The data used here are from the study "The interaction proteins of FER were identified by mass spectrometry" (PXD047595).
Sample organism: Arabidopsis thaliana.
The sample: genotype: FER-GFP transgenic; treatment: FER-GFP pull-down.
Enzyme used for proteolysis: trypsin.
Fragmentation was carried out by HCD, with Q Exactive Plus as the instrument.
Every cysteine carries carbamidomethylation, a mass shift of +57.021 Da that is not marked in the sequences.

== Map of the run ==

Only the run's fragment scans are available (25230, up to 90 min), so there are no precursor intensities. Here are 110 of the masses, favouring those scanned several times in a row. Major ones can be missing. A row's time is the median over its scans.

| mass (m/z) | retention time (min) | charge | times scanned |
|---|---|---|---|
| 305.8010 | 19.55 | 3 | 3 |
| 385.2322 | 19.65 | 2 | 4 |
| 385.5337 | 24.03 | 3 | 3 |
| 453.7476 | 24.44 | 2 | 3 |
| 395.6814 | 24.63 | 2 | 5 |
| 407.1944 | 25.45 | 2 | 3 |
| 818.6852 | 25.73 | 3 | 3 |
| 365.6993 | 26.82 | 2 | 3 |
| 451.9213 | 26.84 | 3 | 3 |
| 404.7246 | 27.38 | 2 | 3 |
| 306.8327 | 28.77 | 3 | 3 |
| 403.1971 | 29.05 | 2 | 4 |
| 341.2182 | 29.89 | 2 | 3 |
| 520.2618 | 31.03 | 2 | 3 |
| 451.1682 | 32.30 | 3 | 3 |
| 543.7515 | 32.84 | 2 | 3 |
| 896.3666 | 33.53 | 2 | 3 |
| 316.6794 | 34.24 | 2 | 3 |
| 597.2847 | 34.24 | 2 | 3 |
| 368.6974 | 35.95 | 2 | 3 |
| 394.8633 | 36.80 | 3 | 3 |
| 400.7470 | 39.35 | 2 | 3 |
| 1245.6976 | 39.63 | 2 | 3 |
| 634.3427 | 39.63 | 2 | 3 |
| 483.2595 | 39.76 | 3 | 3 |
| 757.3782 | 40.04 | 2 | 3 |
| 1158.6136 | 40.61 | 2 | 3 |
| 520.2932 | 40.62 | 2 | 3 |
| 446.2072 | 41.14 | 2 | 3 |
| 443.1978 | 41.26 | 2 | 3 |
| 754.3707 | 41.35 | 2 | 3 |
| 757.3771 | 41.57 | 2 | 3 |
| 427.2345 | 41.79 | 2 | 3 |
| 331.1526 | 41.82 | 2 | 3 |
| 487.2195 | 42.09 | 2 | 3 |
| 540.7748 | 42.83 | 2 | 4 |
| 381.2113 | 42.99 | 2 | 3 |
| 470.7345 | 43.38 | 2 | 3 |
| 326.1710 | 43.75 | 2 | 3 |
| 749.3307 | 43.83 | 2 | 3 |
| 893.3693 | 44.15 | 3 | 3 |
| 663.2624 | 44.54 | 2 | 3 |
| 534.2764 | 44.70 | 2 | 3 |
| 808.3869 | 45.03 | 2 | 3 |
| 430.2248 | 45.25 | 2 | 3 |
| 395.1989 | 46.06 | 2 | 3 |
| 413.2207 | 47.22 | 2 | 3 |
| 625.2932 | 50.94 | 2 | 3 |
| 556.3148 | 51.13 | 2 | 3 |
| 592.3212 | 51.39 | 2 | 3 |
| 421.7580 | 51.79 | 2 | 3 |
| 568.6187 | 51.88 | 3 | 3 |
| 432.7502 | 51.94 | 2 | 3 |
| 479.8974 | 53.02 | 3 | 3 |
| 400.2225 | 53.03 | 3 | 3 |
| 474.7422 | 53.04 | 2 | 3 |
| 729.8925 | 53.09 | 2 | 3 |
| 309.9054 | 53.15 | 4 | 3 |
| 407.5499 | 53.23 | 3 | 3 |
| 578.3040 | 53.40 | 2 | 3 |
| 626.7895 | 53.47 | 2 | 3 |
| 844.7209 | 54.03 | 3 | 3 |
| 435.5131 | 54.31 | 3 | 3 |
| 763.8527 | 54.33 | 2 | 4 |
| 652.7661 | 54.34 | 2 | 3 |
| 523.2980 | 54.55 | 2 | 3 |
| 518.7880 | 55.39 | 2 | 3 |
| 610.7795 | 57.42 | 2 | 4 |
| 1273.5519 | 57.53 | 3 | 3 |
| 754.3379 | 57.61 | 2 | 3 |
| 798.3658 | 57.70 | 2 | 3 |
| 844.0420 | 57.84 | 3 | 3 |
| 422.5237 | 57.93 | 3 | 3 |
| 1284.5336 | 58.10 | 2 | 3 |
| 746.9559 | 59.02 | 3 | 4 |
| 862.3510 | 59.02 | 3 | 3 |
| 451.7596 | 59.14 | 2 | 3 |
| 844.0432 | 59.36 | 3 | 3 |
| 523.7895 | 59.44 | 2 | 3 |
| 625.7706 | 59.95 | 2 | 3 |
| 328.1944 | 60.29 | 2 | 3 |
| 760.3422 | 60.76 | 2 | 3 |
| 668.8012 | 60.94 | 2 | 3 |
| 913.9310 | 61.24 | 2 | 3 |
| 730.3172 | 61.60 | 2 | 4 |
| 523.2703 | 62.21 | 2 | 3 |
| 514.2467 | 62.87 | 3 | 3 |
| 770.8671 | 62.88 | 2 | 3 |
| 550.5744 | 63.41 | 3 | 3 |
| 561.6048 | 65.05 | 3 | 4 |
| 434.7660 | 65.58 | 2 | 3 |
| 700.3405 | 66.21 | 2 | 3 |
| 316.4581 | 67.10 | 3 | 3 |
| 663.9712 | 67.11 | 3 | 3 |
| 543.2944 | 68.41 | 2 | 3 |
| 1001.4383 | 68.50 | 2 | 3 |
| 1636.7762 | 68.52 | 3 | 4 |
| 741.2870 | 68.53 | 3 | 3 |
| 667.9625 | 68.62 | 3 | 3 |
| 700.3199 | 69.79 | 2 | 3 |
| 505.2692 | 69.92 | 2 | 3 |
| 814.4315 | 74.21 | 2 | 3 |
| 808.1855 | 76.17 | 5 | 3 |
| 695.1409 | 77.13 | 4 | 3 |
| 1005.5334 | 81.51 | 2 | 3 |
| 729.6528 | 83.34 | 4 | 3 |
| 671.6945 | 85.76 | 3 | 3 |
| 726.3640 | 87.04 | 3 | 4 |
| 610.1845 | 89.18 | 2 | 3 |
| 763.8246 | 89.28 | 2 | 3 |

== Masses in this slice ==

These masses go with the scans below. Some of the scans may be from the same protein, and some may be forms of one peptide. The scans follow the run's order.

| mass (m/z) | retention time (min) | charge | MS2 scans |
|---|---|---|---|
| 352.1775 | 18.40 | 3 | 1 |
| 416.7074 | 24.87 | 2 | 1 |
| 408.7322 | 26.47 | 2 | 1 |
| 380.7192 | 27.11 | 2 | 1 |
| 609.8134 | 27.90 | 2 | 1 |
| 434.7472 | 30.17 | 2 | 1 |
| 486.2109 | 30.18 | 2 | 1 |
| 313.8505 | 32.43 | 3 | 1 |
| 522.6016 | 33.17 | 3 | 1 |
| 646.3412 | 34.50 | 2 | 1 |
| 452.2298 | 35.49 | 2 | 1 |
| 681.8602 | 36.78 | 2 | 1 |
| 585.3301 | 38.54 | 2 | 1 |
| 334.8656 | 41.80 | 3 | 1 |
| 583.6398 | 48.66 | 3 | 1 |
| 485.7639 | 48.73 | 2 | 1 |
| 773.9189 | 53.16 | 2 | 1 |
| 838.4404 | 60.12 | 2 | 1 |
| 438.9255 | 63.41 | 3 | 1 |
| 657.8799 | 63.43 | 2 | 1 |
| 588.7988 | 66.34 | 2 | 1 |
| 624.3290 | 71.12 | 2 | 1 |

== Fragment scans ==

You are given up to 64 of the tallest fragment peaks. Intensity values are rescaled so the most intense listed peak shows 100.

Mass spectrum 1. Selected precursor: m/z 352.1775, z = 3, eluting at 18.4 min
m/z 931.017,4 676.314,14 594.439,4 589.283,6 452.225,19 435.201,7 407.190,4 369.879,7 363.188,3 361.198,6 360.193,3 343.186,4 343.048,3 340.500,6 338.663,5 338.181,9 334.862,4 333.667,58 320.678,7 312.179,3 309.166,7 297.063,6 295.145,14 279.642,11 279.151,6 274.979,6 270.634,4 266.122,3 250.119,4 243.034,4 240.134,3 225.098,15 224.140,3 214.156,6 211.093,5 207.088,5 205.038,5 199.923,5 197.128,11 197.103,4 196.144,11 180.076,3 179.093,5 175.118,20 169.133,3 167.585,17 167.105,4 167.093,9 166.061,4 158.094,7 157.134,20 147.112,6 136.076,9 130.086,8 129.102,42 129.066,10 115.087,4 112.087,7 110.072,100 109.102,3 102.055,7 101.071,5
Ion assignments: [(110.072, "Imm-H"), (175.118, "y1"), (452.225, "y3"), (295.145, "y4 2+"), (676.314, "y5"), (136.076, "Imm-Y"), (338.181, "y2"), (435.201, "y3-NH3"), (158.094, "y1-NH3"), (112.087, "Imm-R-NH3"), (589.283, "y4"), (214.156, "a2"), (361.198, "b3-H2O"), (338.663, "y5 2+"), (101.071, "a1"), (407.190, "y6 2+"), (224.140, "b2-H2O")]
Peptide call: QIHSHNYR
How sure: secure, 99%

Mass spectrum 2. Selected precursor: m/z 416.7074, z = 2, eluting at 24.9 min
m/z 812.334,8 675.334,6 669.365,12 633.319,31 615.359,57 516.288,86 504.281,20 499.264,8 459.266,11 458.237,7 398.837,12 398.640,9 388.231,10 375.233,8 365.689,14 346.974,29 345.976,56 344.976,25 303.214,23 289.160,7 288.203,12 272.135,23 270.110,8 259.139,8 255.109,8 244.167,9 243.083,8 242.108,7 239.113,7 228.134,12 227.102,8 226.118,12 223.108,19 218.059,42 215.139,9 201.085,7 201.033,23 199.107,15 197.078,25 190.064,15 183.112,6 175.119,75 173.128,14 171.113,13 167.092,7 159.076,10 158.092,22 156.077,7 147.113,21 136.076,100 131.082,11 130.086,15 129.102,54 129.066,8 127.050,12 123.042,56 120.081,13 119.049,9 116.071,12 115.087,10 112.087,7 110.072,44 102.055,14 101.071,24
Ion assignments: [(516.288, "y5"), (175.119, "y1"), (615.359, "y6"), (218.059, "b2"), (272.135, "y2-NH3"), (158.092, "y1-NH3"), (190.064, "a2"), (228.134, "internal-VGA"), (459.266, "y4"), (388.231, "y3"), (499.264, "y5-NH3"), (112.087, "Imm-R-NH3"), (289.160, "y2")]
Peptide call: GCVGAVNR
How sure: secure, 99%

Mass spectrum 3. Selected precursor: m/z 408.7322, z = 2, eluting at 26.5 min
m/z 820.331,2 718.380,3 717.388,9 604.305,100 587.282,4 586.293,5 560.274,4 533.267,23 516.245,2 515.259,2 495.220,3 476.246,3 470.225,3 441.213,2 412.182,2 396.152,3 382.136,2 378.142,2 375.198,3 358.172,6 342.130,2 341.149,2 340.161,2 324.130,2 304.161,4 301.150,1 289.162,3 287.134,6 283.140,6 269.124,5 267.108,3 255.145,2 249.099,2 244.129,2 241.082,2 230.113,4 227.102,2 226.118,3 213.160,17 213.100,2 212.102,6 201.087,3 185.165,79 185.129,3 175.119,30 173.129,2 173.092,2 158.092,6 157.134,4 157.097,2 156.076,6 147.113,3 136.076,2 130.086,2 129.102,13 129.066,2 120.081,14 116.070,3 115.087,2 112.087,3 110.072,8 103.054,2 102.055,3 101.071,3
Ion assignments: [(604.305, "y6"), (185.165, "a2"), (175.119, "y1"), (533.267, "y5"), (213.160, "b2"), (717.388, "y7"), (158.092, "y1-NH3"), (287.134, "y2-NH3"), (358.172, "y3-NH3"), (586.293, "y6-H2O"), (230.113, "y4-NH3 2+"), (157.134, "internal-IA-CO"), (587.282, "y6-NH3"), (304.161, "y2"), (112.087, "Imm-R-NH3"), (201.087, "internal-AE"), (102.055, "Imm-E"), (185.129, "internal-IA"), (101.071, "internal-AG-CO"), (476.246, "y4"), (375.198, "y3"), (129.066, "internal-AG"), (173.092, "internal-TA"), (516.245, "y5-NH3"), (515.259, "y5-H2O"), (301.150, "internal-AGTA")]
Peptide call: VIAGTAER
How sure: secure, 99%

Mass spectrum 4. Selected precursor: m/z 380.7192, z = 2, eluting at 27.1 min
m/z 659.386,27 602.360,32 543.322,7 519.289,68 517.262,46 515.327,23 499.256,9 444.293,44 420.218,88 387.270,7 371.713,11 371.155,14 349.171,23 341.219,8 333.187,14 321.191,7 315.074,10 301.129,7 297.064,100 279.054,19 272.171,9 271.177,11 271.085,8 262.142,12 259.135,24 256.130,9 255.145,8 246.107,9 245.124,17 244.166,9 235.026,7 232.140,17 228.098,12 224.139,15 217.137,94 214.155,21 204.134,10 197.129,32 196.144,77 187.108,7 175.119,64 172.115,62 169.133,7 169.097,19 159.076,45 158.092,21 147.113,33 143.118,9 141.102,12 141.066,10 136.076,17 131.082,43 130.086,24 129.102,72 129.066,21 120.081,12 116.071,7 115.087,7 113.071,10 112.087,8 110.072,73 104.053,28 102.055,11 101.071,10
Ion assignments: [(175.119, "y1"), (159.076, "b2"), (444.293, "y4"), (131.082, "a2"), (602.360, "y6"), (659.386, "y7"), (515.327, "y5"), (158.092, "y1-NH3"), (228.098, "b3-H2O"), (271.177, "y2-NH3"), (371.713, "prec-H2O 2+"), (141.066, "b2-H2O"), (246.107, "b3"), (112.087, "Imm-R-NH3"), (341.219, "internal-AGVI"), (387.270, "y3"), (321.191, "y7-H2O 2+")]
Peptide call: TGSAGVIR
How sure: secure, 99%

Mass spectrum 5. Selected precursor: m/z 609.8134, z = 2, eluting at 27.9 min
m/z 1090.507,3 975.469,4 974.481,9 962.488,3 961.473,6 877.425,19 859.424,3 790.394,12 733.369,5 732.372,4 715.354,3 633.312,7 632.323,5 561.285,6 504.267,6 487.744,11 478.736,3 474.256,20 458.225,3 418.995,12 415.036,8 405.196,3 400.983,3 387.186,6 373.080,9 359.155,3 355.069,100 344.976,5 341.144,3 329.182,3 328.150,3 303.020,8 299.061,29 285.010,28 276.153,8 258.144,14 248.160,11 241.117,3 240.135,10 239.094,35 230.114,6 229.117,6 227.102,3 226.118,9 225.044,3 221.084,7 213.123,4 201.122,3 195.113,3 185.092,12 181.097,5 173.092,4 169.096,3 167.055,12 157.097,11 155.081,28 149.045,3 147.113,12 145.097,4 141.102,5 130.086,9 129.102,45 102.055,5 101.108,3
Ion assignments: [(129.102, "y1-H2O"), (258.144, "b2"), (147.113, "y1"), (240.135, "b2-H2O"), (130.086, "y1-NH3"), (276.153, "y2"), (633.312, "y5"), (504.267, "y4"), (387.186, "y3-H2O"), (961.473, "y8"), (102.055, "Imm-E"), (732.372, "y6"), (101.108, "a1"), (715.354, "b6"), (405.196, "y3"), (241.117, "b2-NH3"), (1090.507, "y9")]
Peptide call: KETQVEVEEK
How sure: secure, 99%

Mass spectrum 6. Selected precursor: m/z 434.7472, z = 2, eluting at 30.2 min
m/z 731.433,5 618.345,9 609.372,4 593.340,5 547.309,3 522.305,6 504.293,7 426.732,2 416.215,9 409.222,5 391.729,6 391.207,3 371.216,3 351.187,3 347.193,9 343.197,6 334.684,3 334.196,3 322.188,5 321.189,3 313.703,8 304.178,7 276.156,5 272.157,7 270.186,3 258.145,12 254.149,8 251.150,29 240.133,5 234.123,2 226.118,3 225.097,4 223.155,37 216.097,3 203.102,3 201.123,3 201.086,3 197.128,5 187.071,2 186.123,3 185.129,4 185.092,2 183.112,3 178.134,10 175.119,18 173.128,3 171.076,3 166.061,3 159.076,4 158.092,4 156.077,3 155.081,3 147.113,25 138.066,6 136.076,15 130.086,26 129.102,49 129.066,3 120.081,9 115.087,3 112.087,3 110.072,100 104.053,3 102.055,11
Ion assignments: [(110.072, "Imm-H"), (129.102, "y1-H2O"), (223.155, "a2"), (251.150, "b2"), (130.086, "y1-NH3"), (147.113, "y1"), (258.145, "y2-H2O"), (102.055, "Imm-E"), (618.345, "y6"), (347.193, "y3"), (304.178, "b3-H2O"), (504.293, "b5-H2O"), (522.305, "b5"), (343.197, "internal-ASLA"), (731.433, "y7"), (276.156, "y2"), (322.188, "b3"), (409.222, "b4"), (593.340, "b6"), (185.129, "internal-LA"), (159.076, "internal-AS"), (201.123, "internal-SL"), (391.207, "b4-H2O"), (183.112, "internal-SL-H2O"), (201.086, "internal-AE"), (547.309, "y5"), (173.128, "internal-SL-CO")]
Peptide call: HLASLAEK
How sure: secure, 99%

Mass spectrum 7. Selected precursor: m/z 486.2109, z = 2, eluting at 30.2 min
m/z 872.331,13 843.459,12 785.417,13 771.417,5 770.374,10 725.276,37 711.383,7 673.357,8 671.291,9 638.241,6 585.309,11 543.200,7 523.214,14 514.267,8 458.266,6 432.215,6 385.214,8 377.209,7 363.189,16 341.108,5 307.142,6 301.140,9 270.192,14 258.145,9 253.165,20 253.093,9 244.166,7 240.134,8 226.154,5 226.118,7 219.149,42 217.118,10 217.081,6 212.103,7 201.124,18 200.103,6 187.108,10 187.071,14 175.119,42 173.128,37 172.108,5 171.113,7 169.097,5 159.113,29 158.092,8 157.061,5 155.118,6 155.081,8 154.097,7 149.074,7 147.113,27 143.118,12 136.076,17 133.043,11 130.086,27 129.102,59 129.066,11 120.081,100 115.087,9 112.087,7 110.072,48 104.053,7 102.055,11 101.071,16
Ion assignments: [(120.081, "Imm-F"), (129.102, "y1-H2O"), (219.149, "a2"), (725.276, "y6"), (147.113, "y1"), (130.086, "y1-NH3"), (363.189, "y3"), (523.214, "y4"), (872.331, "y7"), (133.043, "Imm-C(cam)"), (102.055, "Imm-E"), (258.145, "y2-H2O"), (638.241, "y5")]
Peptide call: VFSDCSEK
How sure: secure, 99%

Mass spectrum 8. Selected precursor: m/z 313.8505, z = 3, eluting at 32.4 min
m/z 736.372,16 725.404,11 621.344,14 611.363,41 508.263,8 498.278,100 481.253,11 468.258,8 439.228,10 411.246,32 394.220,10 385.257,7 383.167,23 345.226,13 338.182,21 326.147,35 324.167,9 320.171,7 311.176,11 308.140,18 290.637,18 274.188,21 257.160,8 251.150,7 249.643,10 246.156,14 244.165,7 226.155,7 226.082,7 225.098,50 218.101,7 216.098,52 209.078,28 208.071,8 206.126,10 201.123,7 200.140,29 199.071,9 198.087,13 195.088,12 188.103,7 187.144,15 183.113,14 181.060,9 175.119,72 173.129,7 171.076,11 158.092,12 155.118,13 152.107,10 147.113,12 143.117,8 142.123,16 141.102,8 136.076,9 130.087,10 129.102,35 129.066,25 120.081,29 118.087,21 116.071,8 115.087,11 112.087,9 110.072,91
Ion assignments: [(498.278, "y4"), (110.072, "Imm-H"), (175.119, "y1"), (611.363, "y5"), (411.246, "y3"), (274.188, "y2"), (338.182, "internal-ISH"), (187.144, "a2"), (158.092, "y1-NH3"), (481.253, "y4-NH3"), (725.404, "y6"), (249.643, "y4 2+"), (206.126, "y3 2+"), (394.220, "y3-NH3"), (112.087, "Imm-R-NH3"), (324.167, "internal-SHV"), (257.160, "y2-NH3"), (320.171, "internal-ISH-H2O")]
Peptide call: LTNISHVR
How sure: secure, 99%

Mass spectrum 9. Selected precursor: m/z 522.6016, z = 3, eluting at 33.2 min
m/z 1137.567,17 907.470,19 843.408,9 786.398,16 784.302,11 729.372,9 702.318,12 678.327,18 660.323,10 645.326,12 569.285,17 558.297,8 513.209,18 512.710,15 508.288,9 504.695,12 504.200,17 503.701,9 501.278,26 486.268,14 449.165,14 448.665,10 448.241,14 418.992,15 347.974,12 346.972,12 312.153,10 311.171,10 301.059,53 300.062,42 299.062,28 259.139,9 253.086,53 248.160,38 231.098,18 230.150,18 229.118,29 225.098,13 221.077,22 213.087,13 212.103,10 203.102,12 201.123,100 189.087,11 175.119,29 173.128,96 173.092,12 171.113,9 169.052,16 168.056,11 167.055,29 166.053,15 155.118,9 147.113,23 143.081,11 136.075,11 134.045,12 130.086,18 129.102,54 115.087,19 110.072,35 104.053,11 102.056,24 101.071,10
Ion assignments: [(201.123, "a2"), (129.102, "y1-H2O"), (248.160, "y2"), (229.118, "b2"), (102.056, "Imm-E"), (147.113, "y1"), (907.470, "y8"), (678.327, "y6"), (230.150, "y2-H2O"), (130.086, "y1-NH3"), (1137.567, "y10"), (569.285, "y10 2+"), (448.241, "y4"), (660.323, "y6-H2O"), (312.153, "b3-H2O")]
Peptide call: VETVTETKTEAETK
How sure: secure, 99%

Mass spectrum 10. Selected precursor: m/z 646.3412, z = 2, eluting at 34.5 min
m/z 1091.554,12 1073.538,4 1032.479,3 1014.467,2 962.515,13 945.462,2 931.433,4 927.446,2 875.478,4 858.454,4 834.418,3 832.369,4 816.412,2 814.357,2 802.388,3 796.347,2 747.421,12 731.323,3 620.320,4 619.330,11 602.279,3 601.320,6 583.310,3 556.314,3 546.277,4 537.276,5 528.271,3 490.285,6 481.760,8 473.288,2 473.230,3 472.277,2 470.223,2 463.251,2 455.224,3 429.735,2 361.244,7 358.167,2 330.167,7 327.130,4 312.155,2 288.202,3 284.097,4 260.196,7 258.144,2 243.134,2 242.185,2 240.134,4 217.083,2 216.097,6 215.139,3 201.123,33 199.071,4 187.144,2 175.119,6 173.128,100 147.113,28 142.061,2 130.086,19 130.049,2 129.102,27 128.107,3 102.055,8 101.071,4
Ion assignments: [(173.128, "a2"), (201.123, "b2"), (147.113, "y1"), (129.102, "y1-H2O"), (130.086, "y1-NH3"), (962.515, "y8"), (747.421, "y6"), (1091.554, "y9"), (619.330, "y5"), (102.055, "Imm-E"), (481.760, "y8 2+"), (361.244, "y3"), (330.167, "b3"), (260.196, "y2"), (601.320, "y5-H2O"), (216.097, "internal-SQ"), (490.285, "y4"), (537.276, "y9-H2O 2+"), (240.134, "internal-KE-H2O"), (546.277, "y9 2+"), (101.071, "Imm-Q"), (875.478, "y7"), (1073.538, "y9-H2O"), (858.454, "y7-NH3"), (199.071, "internal-ES-H2O"), (931.433, "b8"), (802.388, "b7"), (215.139, "internal-TI"), (1032.479, "b9"), (472.277, "y4-H2O"), (429.735, "y7-NH3 2+"), (187.144, "internal-TI-CO"), (217.083, "internal-ES"), (243.134, "internal-LE"), (258.144, "internal-KE"), (312.155, "b3-H2O"), (242.185, "y2-H2O"), (1014.467, "b9-H2O")]
Peptide call: SLESQKEETIK
How sure: secure, 99%

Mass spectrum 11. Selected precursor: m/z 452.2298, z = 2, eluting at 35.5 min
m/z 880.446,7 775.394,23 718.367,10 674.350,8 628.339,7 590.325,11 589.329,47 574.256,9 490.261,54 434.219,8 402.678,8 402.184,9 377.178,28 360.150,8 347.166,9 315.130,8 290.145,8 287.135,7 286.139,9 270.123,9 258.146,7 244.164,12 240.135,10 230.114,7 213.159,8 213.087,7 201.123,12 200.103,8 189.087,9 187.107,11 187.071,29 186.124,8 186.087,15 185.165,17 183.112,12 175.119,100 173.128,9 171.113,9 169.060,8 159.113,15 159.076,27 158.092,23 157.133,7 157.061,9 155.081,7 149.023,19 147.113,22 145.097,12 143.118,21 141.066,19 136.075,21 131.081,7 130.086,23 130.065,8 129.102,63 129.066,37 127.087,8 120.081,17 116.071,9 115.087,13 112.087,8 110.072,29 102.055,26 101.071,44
Ion assignments: [(175.119, "y1"), (490.261, "y4"), (589.329, "y5"), (101.071, "a2"), (129.066, "b2"), (377.178, "y3"), (102.055, "Imm-E"), (158.092, "a3"), (775.394, "y7"), (186.087, "b3"), (718.367, "y6"), (286.139, "internal-GEV"), (360.150, "y3-NH3"), (290.145, "y2"), (112.087, "Imm-R-NH3"), (315.130, "b4"), (287.135, "a4")]
Peptide call: GAGEVISDR
How sure: secure, 99%

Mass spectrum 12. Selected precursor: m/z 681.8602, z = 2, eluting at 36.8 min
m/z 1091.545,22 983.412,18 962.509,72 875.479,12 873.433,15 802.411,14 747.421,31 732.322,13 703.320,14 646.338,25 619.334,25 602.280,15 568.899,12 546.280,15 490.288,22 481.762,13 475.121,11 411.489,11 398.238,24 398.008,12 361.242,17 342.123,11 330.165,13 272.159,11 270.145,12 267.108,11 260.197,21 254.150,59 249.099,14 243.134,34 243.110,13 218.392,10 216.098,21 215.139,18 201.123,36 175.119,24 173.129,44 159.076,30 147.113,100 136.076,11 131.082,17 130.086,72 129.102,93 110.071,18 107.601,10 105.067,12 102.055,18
Against scan 10, the neutral mass is about 71.04 Da heavier. The peaks in common include scan 10's y4, y5, y6, y7, y8, y8 2+, y9 and y9 2+. Moved by the same mass: that scan's b2 to 272.159 (b3 here), b7 to 873.433 (b8 here).
Ion assignments: [(147.113, "y1"), (129.102, "y1-H2O"), (130.086, "y1-NH3"), (962.509, "y8"), (254.150, "b3-H2O"), (173.129, "internal-SL-CO"), (201.123, "internal-SL"), (243.134, "internal-LE"), (747.421, "y6"), (159.076, "b2"), (646.338, "y11 2+"), (619.334, "y5"), (490.288, "y4"), (1091.545, "y9"), (260.197, "y2"), (216.098, "internal-SQ"), (215.139, "internal-TI"), (102.055, "Imm-E"), (131.082, "a2"), (361.242, "y3"), (546.280, "y9 2+"), (873.433, "b8"), (481.762, "y8 2+"), (330.165, "internal-SLE"), (875.479, "y7"), (272.159, "b3")]
Peptide call: ASLESQKEETIK
How sure: secure, 99%

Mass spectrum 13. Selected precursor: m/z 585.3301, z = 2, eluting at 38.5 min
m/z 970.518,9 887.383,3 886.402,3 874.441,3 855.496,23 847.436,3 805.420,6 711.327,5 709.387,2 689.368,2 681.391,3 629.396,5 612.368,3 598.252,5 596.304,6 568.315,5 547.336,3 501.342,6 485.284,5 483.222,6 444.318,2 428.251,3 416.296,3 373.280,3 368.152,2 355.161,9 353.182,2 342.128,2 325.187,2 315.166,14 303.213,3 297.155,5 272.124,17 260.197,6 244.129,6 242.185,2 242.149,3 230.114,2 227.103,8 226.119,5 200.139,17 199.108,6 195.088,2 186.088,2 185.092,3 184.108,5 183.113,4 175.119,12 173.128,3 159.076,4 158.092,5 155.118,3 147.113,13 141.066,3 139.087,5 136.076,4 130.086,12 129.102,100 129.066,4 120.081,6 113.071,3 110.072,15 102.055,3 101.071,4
Ion assignments: [(129.102, "y1-H2O"), (855.496, "y8"), (200.139, "b2"), (315.166, "b3"), (147.113, "y1"), (130.086, "y1-NH3"), (970.518, "y9"), (355.161, "b7-NH3 2+"), (596.304, "internal-PEQGAL"), (501.342, "y5"), (483.222, "internal-PEQGA"), (260.197, "y2"), (297.155, "b3-H2O"), (629.396, "y6"), (183.113, "b2-NH3"), (101.071, "Imm-Q"), (242.149, "internal-GAL"), (428.251, "y8 2+"), (102.055, "Imm-E"), (373.280, "y3"), (612.368, "y6-NH3"), (242.185, "y2-H2O"), (342.128, "internal-DPE"), (444.318, "y4")]
Peptide call: AKDPEQGALLK
How sure: secure, 99%

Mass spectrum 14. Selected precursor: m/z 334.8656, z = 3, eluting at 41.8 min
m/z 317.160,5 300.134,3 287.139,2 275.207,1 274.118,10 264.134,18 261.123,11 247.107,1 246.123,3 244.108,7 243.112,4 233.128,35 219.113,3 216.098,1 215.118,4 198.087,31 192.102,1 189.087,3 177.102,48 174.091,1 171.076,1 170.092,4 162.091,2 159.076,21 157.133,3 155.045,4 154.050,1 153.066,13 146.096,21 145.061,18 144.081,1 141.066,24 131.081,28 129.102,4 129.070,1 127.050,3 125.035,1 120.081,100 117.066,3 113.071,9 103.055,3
Ion assignments: none
Peptide call: unknown

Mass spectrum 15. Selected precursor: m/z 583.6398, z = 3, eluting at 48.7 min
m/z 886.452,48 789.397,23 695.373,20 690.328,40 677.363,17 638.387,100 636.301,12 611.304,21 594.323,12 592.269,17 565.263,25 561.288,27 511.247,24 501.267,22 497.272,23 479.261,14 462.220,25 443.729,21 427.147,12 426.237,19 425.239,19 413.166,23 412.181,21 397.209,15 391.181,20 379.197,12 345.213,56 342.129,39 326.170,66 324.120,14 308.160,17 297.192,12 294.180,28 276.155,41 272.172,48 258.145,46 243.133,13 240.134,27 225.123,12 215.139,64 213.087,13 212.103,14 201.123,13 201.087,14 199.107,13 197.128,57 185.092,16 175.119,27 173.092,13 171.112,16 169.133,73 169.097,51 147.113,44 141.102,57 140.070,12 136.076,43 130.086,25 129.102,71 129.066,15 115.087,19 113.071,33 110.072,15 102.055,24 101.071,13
Ion assignments: [(129.102, "y1-H2O"), (326.170, "internal-PVE"), (141.102, "a2"), (169.097, "b2"), (886.452, "y8"), (258.145, "y2-H2O"), (147.113, "y1"), (276.155, "y2"), (690.328, "y6"), (561.288, "y5"), (240.134, "b3"), (462.220, "y4"), (130.086, "y1-NH3"), (102.055, "Imm-E"), (497.272, "b5"), (789.397, "y7"), (611.304, "internal-PVEVAD"), (443.729, "y8 2+"), (695.373, "b7"), (391.181, "y3"), (426.237, "internal-PAKE"), (425.239, "internal-PVEV"), (308.160, "internal-PVE-H2O"), (677.363, "b7-H2O"), (397.209, "internal-APVE"), (479.261, "b5-H2O"), (594.323, "b6"), (297.192, "internal-PAK")]
Peptide call: APAKEPTPAPVEVADEK
How sure: secure, 99%

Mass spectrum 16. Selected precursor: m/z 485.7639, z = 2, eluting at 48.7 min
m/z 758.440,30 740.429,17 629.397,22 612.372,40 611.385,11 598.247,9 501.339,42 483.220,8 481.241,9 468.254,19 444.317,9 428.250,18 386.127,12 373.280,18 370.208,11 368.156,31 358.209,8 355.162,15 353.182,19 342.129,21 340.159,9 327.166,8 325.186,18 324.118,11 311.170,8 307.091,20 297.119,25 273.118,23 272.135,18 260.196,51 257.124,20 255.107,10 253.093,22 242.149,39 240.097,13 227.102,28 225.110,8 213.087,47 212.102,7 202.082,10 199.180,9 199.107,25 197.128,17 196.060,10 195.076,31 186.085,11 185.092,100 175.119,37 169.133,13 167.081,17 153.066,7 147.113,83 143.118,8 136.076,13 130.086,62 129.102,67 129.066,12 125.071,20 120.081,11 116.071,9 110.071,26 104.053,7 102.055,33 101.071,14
Against scan 13, the neutral mass is about 199.13 Da lighter. Recurring here: scan 13's y1, y2, y3, y4, y5, y6 and y8 2+.
Ion assignments: [(185.092, "a2"), (147.113, "y1"), (129.102, "y1-H2O"), (130.086, "y1-NH3"), (260.196, "y2"), (213.087, "b2"), (501.339, "y5"), (612.372, "y6-NH3"), (242.149, "internal-GAL"), (102.055, "Imm-E"), (195.076, "b2-H2O"), (758.440, "y7"), (227.102, "internal-PE"), (199.107, "internal-PE-CO"), (629.397, "y6"), (342.129, "b3"), (257.124, "internal-QGA"), (373.280, "y3"), (428.250, "y8 2+"), (740.429, "y7-H2O"), (355.162, "internal-PEQ"), (101.071, "Imm-Q"), (129.066, "internal-GA"), (370.208, "internal-QGAL"), (186.085, "internal-QG"), (324.118, "b3-H2O"), (444.317, "y4"), (598.247, "b6"), (483.220, "internal-PEQGA")]
Peptide call: DPEQGALLK
How sure: secure, 99%

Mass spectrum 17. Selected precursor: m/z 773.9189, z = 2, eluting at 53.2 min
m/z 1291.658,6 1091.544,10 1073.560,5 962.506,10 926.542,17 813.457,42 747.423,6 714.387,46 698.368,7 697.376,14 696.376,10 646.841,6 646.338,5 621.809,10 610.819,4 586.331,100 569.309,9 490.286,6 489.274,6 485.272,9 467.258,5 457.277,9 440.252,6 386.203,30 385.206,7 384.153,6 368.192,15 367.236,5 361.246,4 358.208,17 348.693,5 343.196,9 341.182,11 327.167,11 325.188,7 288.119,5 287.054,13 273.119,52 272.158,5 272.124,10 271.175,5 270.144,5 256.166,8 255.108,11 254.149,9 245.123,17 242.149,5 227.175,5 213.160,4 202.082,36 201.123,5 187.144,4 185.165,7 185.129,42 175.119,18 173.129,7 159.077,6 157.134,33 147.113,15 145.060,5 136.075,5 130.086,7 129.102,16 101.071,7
Compared with scan 12, this peptide measures about 184.12 Da heavier. The peaks in common include scan 12's y1, y3, y4, y6, y8, y9 and y11 2+. Moved by the same mass: scan 12's b2 to 343.196 (b4 here).
Ion assignments: [(185.129, "b2"), (157.134, "a2"), (386.203, "internal-QKE"), (129.102, "y1-H2O"), (368.192, "internal-QKE-H2O"), (147.113, "y1"), (1091.544, "y9"), (962.506, "y8"), (343.196, "b4"), (254.149, "internal-LAS-H2O"), (256.166, "b3"), (101.071, "Imm-Q"), (130.086, "y1-NH3"), (325.188, "b4-H2O"), (490.286, "y4"), (1291.658, "y11"), (747.423, "y6"), (646.841, "y11 2+ iso1"), (646.338, "y11 2+"), (272.158, "internal-LAS"), (1073.560, "y9-H2O"), (361.246, "y3")]
Peptide call: ALASLESQKEETIK
How sure: secure, 99%

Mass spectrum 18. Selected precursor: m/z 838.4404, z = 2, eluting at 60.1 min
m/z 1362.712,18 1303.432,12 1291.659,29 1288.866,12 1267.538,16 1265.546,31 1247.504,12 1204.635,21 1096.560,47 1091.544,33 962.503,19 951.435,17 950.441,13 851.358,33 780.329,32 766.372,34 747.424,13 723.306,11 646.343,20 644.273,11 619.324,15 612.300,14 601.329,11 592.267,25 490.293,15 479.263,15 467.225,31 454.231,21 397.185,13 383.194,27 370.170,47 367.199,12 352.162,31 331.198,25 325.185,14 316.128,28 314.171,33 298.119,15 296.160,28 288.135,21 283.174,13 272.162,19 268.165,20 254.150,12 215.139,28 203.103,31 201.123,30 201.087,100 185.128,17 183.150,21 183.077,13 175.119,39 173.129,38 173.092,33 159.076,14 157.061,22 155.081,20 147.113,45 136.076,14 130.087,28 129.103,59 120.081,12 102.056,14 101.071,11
Relative to scan 17, this peptide measures about 129.04 Da heavier. Recurring here: scan 17's y1, y4, y6, y8, y9, y11 and y11 2+. Shifted by that mass: that scan's b2 to 314.171 (b3 here).
Ion assignments: [(201.087, "b2"), (129.103, "y1-H2O"), (147.113, "y1"), (173.092, "a2"), (314.171, "b3"), (1091.544, "y9"), (1291.659, "y11"), (130.087, "y1-NH3"), (296.160, "b3-H2O"), (1204.635, "y10"), (454.231, "b5-H2O"), (646.343, "y11 2+"), (962.503, "y8"), (272.162, "internal-LAS"), (1362.712, "y12"), (490.293, "y4"), (619.324, "y5"), (102.056, "a1"), (183.077, "b2-H2O"), (747.424, "y6"), (367.199, "b4-H2O"), (254.150, "internal-LAS-H2O"), (601.329, "y5-H2O"), (101.071, "Imm-Q")]
Peptide call: EALASLESQKEETIK
How sure: secure, 99%

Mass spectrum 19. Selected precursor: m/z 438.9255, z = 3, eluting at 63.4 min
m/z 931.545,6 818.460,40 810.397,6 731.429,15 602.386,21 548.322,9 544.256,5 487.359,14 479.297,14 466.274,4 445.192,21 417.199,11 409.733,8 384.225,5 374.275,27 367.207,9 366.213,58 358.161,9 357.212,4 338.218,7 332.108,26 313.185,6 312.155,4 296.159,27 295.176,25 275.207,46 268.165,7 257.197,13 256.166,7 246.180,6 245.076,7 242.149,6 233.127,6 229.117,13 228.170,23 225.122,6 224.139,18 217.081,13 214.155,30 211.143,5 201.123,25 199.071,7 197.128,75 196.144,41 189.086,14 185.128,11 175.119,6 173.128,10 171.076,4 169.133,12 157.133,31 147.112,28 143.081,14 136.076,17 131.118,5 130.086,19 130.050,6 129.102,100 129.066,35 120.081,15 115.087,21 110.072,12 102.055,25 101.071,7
Ion assignments: [(129.102, "y1-H2O"), (275.207, "y2"), (818.460, "y7"), (214.155, "a2"), (147.112, "y1"), (296.159, "b3-NH3"), (374.275, "y3"), (332.108, "internal-SED"), (295.176, "b3-H2O"), (102.055, "Imm-E"), (602.386, "y5"), (445.192, "internal-LSED"), (130.086, "y1-NH3"), (224.139, "b2-H2O"), (731.429, "y6"), (487.359, "y4"), (479.297, "b5-H2O"), (257.197, "y2-H2O"), (358.161, "internal-EDI"), (409.733, "y7 2+"), (256.166, "internal-IAA"), (101.071, "a1"), (931.545, "y8"), (225.122, "b2-NH3"), (242.149, "b2"), (810.397, "b8-H2O"), (313.185, "b3"), (384.225, "b4"), (357.212, "y6-H2O 2+"), (466.274, "y8 2+")]
Peptide call: QIAALSEDIVKK
How sure: secure, 99%

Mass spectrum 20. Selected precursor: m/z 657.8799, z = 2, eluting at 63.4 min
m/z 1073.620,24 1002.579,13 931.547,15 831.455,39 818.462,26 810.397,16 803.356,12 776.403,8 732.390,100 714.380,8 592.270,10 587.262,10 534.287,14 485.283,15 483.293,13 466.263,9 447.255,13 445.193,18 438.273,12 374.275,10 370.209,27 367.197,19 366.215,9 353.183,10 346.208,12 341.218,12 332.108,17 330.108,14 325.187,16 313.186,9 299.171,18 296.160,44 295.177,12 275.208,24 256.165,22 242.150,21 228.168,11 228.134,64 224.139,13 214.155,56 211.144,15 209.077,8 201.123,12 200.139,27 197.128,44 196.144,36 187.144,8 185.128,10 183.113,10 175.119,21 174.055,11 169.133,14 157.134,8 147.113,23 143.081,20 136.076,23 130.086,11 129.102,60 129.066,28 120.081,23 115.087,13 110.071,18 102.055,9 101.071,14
The same neutral mass as scan 19, at another charge and at about the same time. Shared peaks include scan 19's b2, b3, y1, y2, y3, y7 and y8.
Ion assignments: [(129.102, "y1-H2O"), (214.155, "a2"), (296.160, "b3-NH3"), (818.462, "y7"), (1073.620, "y10"), (275.208, "y2"), (147.113, "y1"), (256.165, "internal-IAA"), (242.150, "b2"), (367.197, "b4-NH3"), (445.193, "internal-LSED"), (332.108, "internal-SED"), (810.397, "b8-H2O"), (931.547, "y8"), (101.071, "a1"), (224.139, "b2-H2O"), (1002.579, "y9"), (295.177, "b3-H2O"), (130.086, "y1-NH3"), (374.275, "y3"), (102.055, "Imm-E"), (366.215, "y6 2+"), (313.186, "b3")]
Peptide call: QIAALSEDIVKK
How sure: probable, 90%

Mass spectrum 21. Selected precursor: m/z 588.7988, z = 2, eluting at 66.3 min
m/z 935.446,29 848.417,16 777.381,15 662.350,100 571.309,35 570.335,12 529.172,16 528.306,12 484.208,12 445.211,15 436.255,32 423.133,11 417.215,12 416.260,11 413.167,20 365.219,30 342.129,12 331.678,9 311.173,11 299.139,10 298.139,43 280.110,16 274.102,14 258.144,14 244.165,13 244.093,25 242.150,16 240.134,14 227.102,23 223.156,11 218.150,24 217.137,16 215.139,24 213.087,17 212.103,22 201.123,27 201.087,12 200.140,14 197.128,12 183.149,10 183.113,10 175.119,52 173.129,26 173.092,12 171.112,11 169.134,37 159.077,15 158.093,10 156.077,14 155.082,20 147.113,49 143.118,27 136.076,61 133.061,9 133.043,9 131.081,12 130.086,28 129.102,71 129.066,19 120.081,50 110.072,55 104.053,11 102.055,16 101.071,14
Ion assignments: [(662.350, "y6"), (129.102, "y1-H2O"), (120.081, "Imm-F"), (147.113, "y1"), (298.139, "internal-PEA"), (436.255, "y4"), (365.219, "y3"), (935.446, "y9"), (130.086, "y1-NH3"), (201.123, "y2-NH3"), (218.150, "y2"), (413.167, "internal-ADPE"), (129.066, "b2"), (102.055, "Imm-E"), (848.417, "y8"), (242.150, "b3"), (445.211, "internal-PEAF"), (777.381, "y7"), (274.102, "internal-SAD"), (258.144, "internal-GLS"), (101.071, "a2"), (240.134, "internal-GLS-H2O"), (200.140, "y2-H2O"), (342.129, "internal-DPE"), (311.173, "b4-H2O"), (331.678, "y6 2+")]
Peptide call: AGLSADPEAFAK
How sure: secure, 99%

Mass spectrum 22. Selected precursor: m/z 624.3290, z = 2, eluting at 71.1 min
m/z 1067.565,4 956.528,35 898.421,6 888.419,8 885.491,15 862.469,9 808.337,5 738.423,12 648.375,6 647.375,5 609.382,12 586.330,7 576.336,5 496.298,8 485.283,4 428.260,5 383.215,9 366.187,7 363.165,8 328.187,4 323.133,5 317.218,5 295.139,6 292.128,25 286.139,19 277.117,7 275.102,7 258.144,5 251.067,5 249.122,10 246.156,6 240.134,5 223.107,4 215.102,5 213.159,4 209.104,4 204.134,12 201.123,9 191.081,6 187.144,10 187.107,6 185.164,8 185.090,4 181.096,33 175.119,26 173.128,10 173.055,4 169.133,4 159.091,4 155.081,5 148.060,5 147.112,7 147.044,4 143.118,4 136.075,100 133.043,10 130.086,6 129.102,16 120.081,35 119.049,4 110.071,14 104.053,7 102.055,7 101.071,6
Ion assignments: [(136.075, "Imm-Y"), (956.528, "y8"), (120.081, "Imm-F"), (175.119, "y1"), (292.128, "b2"), (885.491, "y7"), (110.071, "Imm-H"), (738.423, "y6"), (609.382, "y5"), (249.122, "internal-FE-CO"), (383.215, "y3"), (496.298, "y4"), (363.165, "b3"), (275.102, "b2-NH3"), (102.055, "Imm-E"), (277.117, "internal-FE"), (366.187, "y3-NH3"), (101.071, "Imm-Q"), (246.156, "y2"), (1067.565, "y9-NH3"), (209.104, "internal-HA")]
Peptide call: YQAFELIHAR
How sure: secure, 99%

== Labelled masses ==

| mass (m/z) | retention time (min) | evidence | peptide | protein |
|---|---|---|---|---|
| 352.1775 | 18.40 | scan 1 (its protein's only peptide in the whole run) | QIHSHNYR | FMOGS-OX1 (or a close relative) (rests on one peptide) |
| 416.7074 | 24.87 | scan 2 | GCVGAVNR | CCH |
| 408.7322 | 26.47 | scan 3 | VIAGTAER | LHCB5 |
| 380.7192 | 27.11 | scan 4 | TGSAGVIR | PER30 |
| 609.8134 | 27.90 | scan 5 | KETQVEVEEK | PDE334 |
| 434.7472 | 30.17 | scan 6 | HLASLAEK | CHLM |
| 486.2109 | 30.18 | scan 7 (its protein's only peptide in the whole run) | VFSDCSEK | CYP97B3 (rests on one peptide) |
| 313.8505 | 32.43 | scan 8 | LTNISHVR | CSP41A |
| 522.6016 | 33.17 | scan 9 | VETVTETKTEAETK | CCH |
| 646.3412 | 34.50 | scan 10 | SLESQKEETIK | PDE334 |
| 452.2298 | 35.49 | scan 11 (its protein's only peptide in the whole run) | GAGEVISDR | TET7 (rests on one peptide) |
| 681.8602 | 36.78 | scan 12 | ASLESQKEETIK | PDE334 |
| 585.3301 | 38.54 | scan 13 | AKDPEQGALLK | LHCB5 |
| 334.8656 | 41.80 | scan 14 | unknown | - |
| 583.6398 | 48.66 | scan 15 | APAKEPTPAPVEVADEK | DBP |
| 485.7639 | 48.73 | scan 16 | DPEQGALLK | LHCB5 |
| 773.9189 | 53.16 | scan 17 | ALASLESQKEETIK | PDE334 |
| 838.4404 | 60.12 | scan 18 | EALASLESQKEETIK | PDE334 |
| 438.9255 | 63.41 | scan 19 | QIAALSEDIVKK | PDE334 |
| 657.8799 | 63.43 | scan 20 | QIAALSEDIVKK | PDE334 |
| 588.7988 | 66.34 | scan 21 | AGLSADPEAFAK | LHCB3 |
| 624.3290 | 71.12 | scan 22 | YQAFELIHAR | LHCB5 |

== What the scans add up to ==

- Scans 2 and 9: 2 peptides of Copper transport protein CCH (CCH, O82089). These scans cover residues 15-22 and 83-96 of its 121 residues.
- Scans 3, 13, 16 and 22: 4 peptides of Chlorophyll a-b binding protein CP26, chloroplastic (LHCB5, Q9XF89). These scans cover residues 110-119, 212-222 and 269-276 of its 280 residues.
- Scans 5, 10, 12, 17, 18, 19 and 20: 6 peptides of AT4g32260/F10M6_100 (PDE334, Q42139). These scans cover residues 162-171, 185-199 and 204-215 of its 219 residues.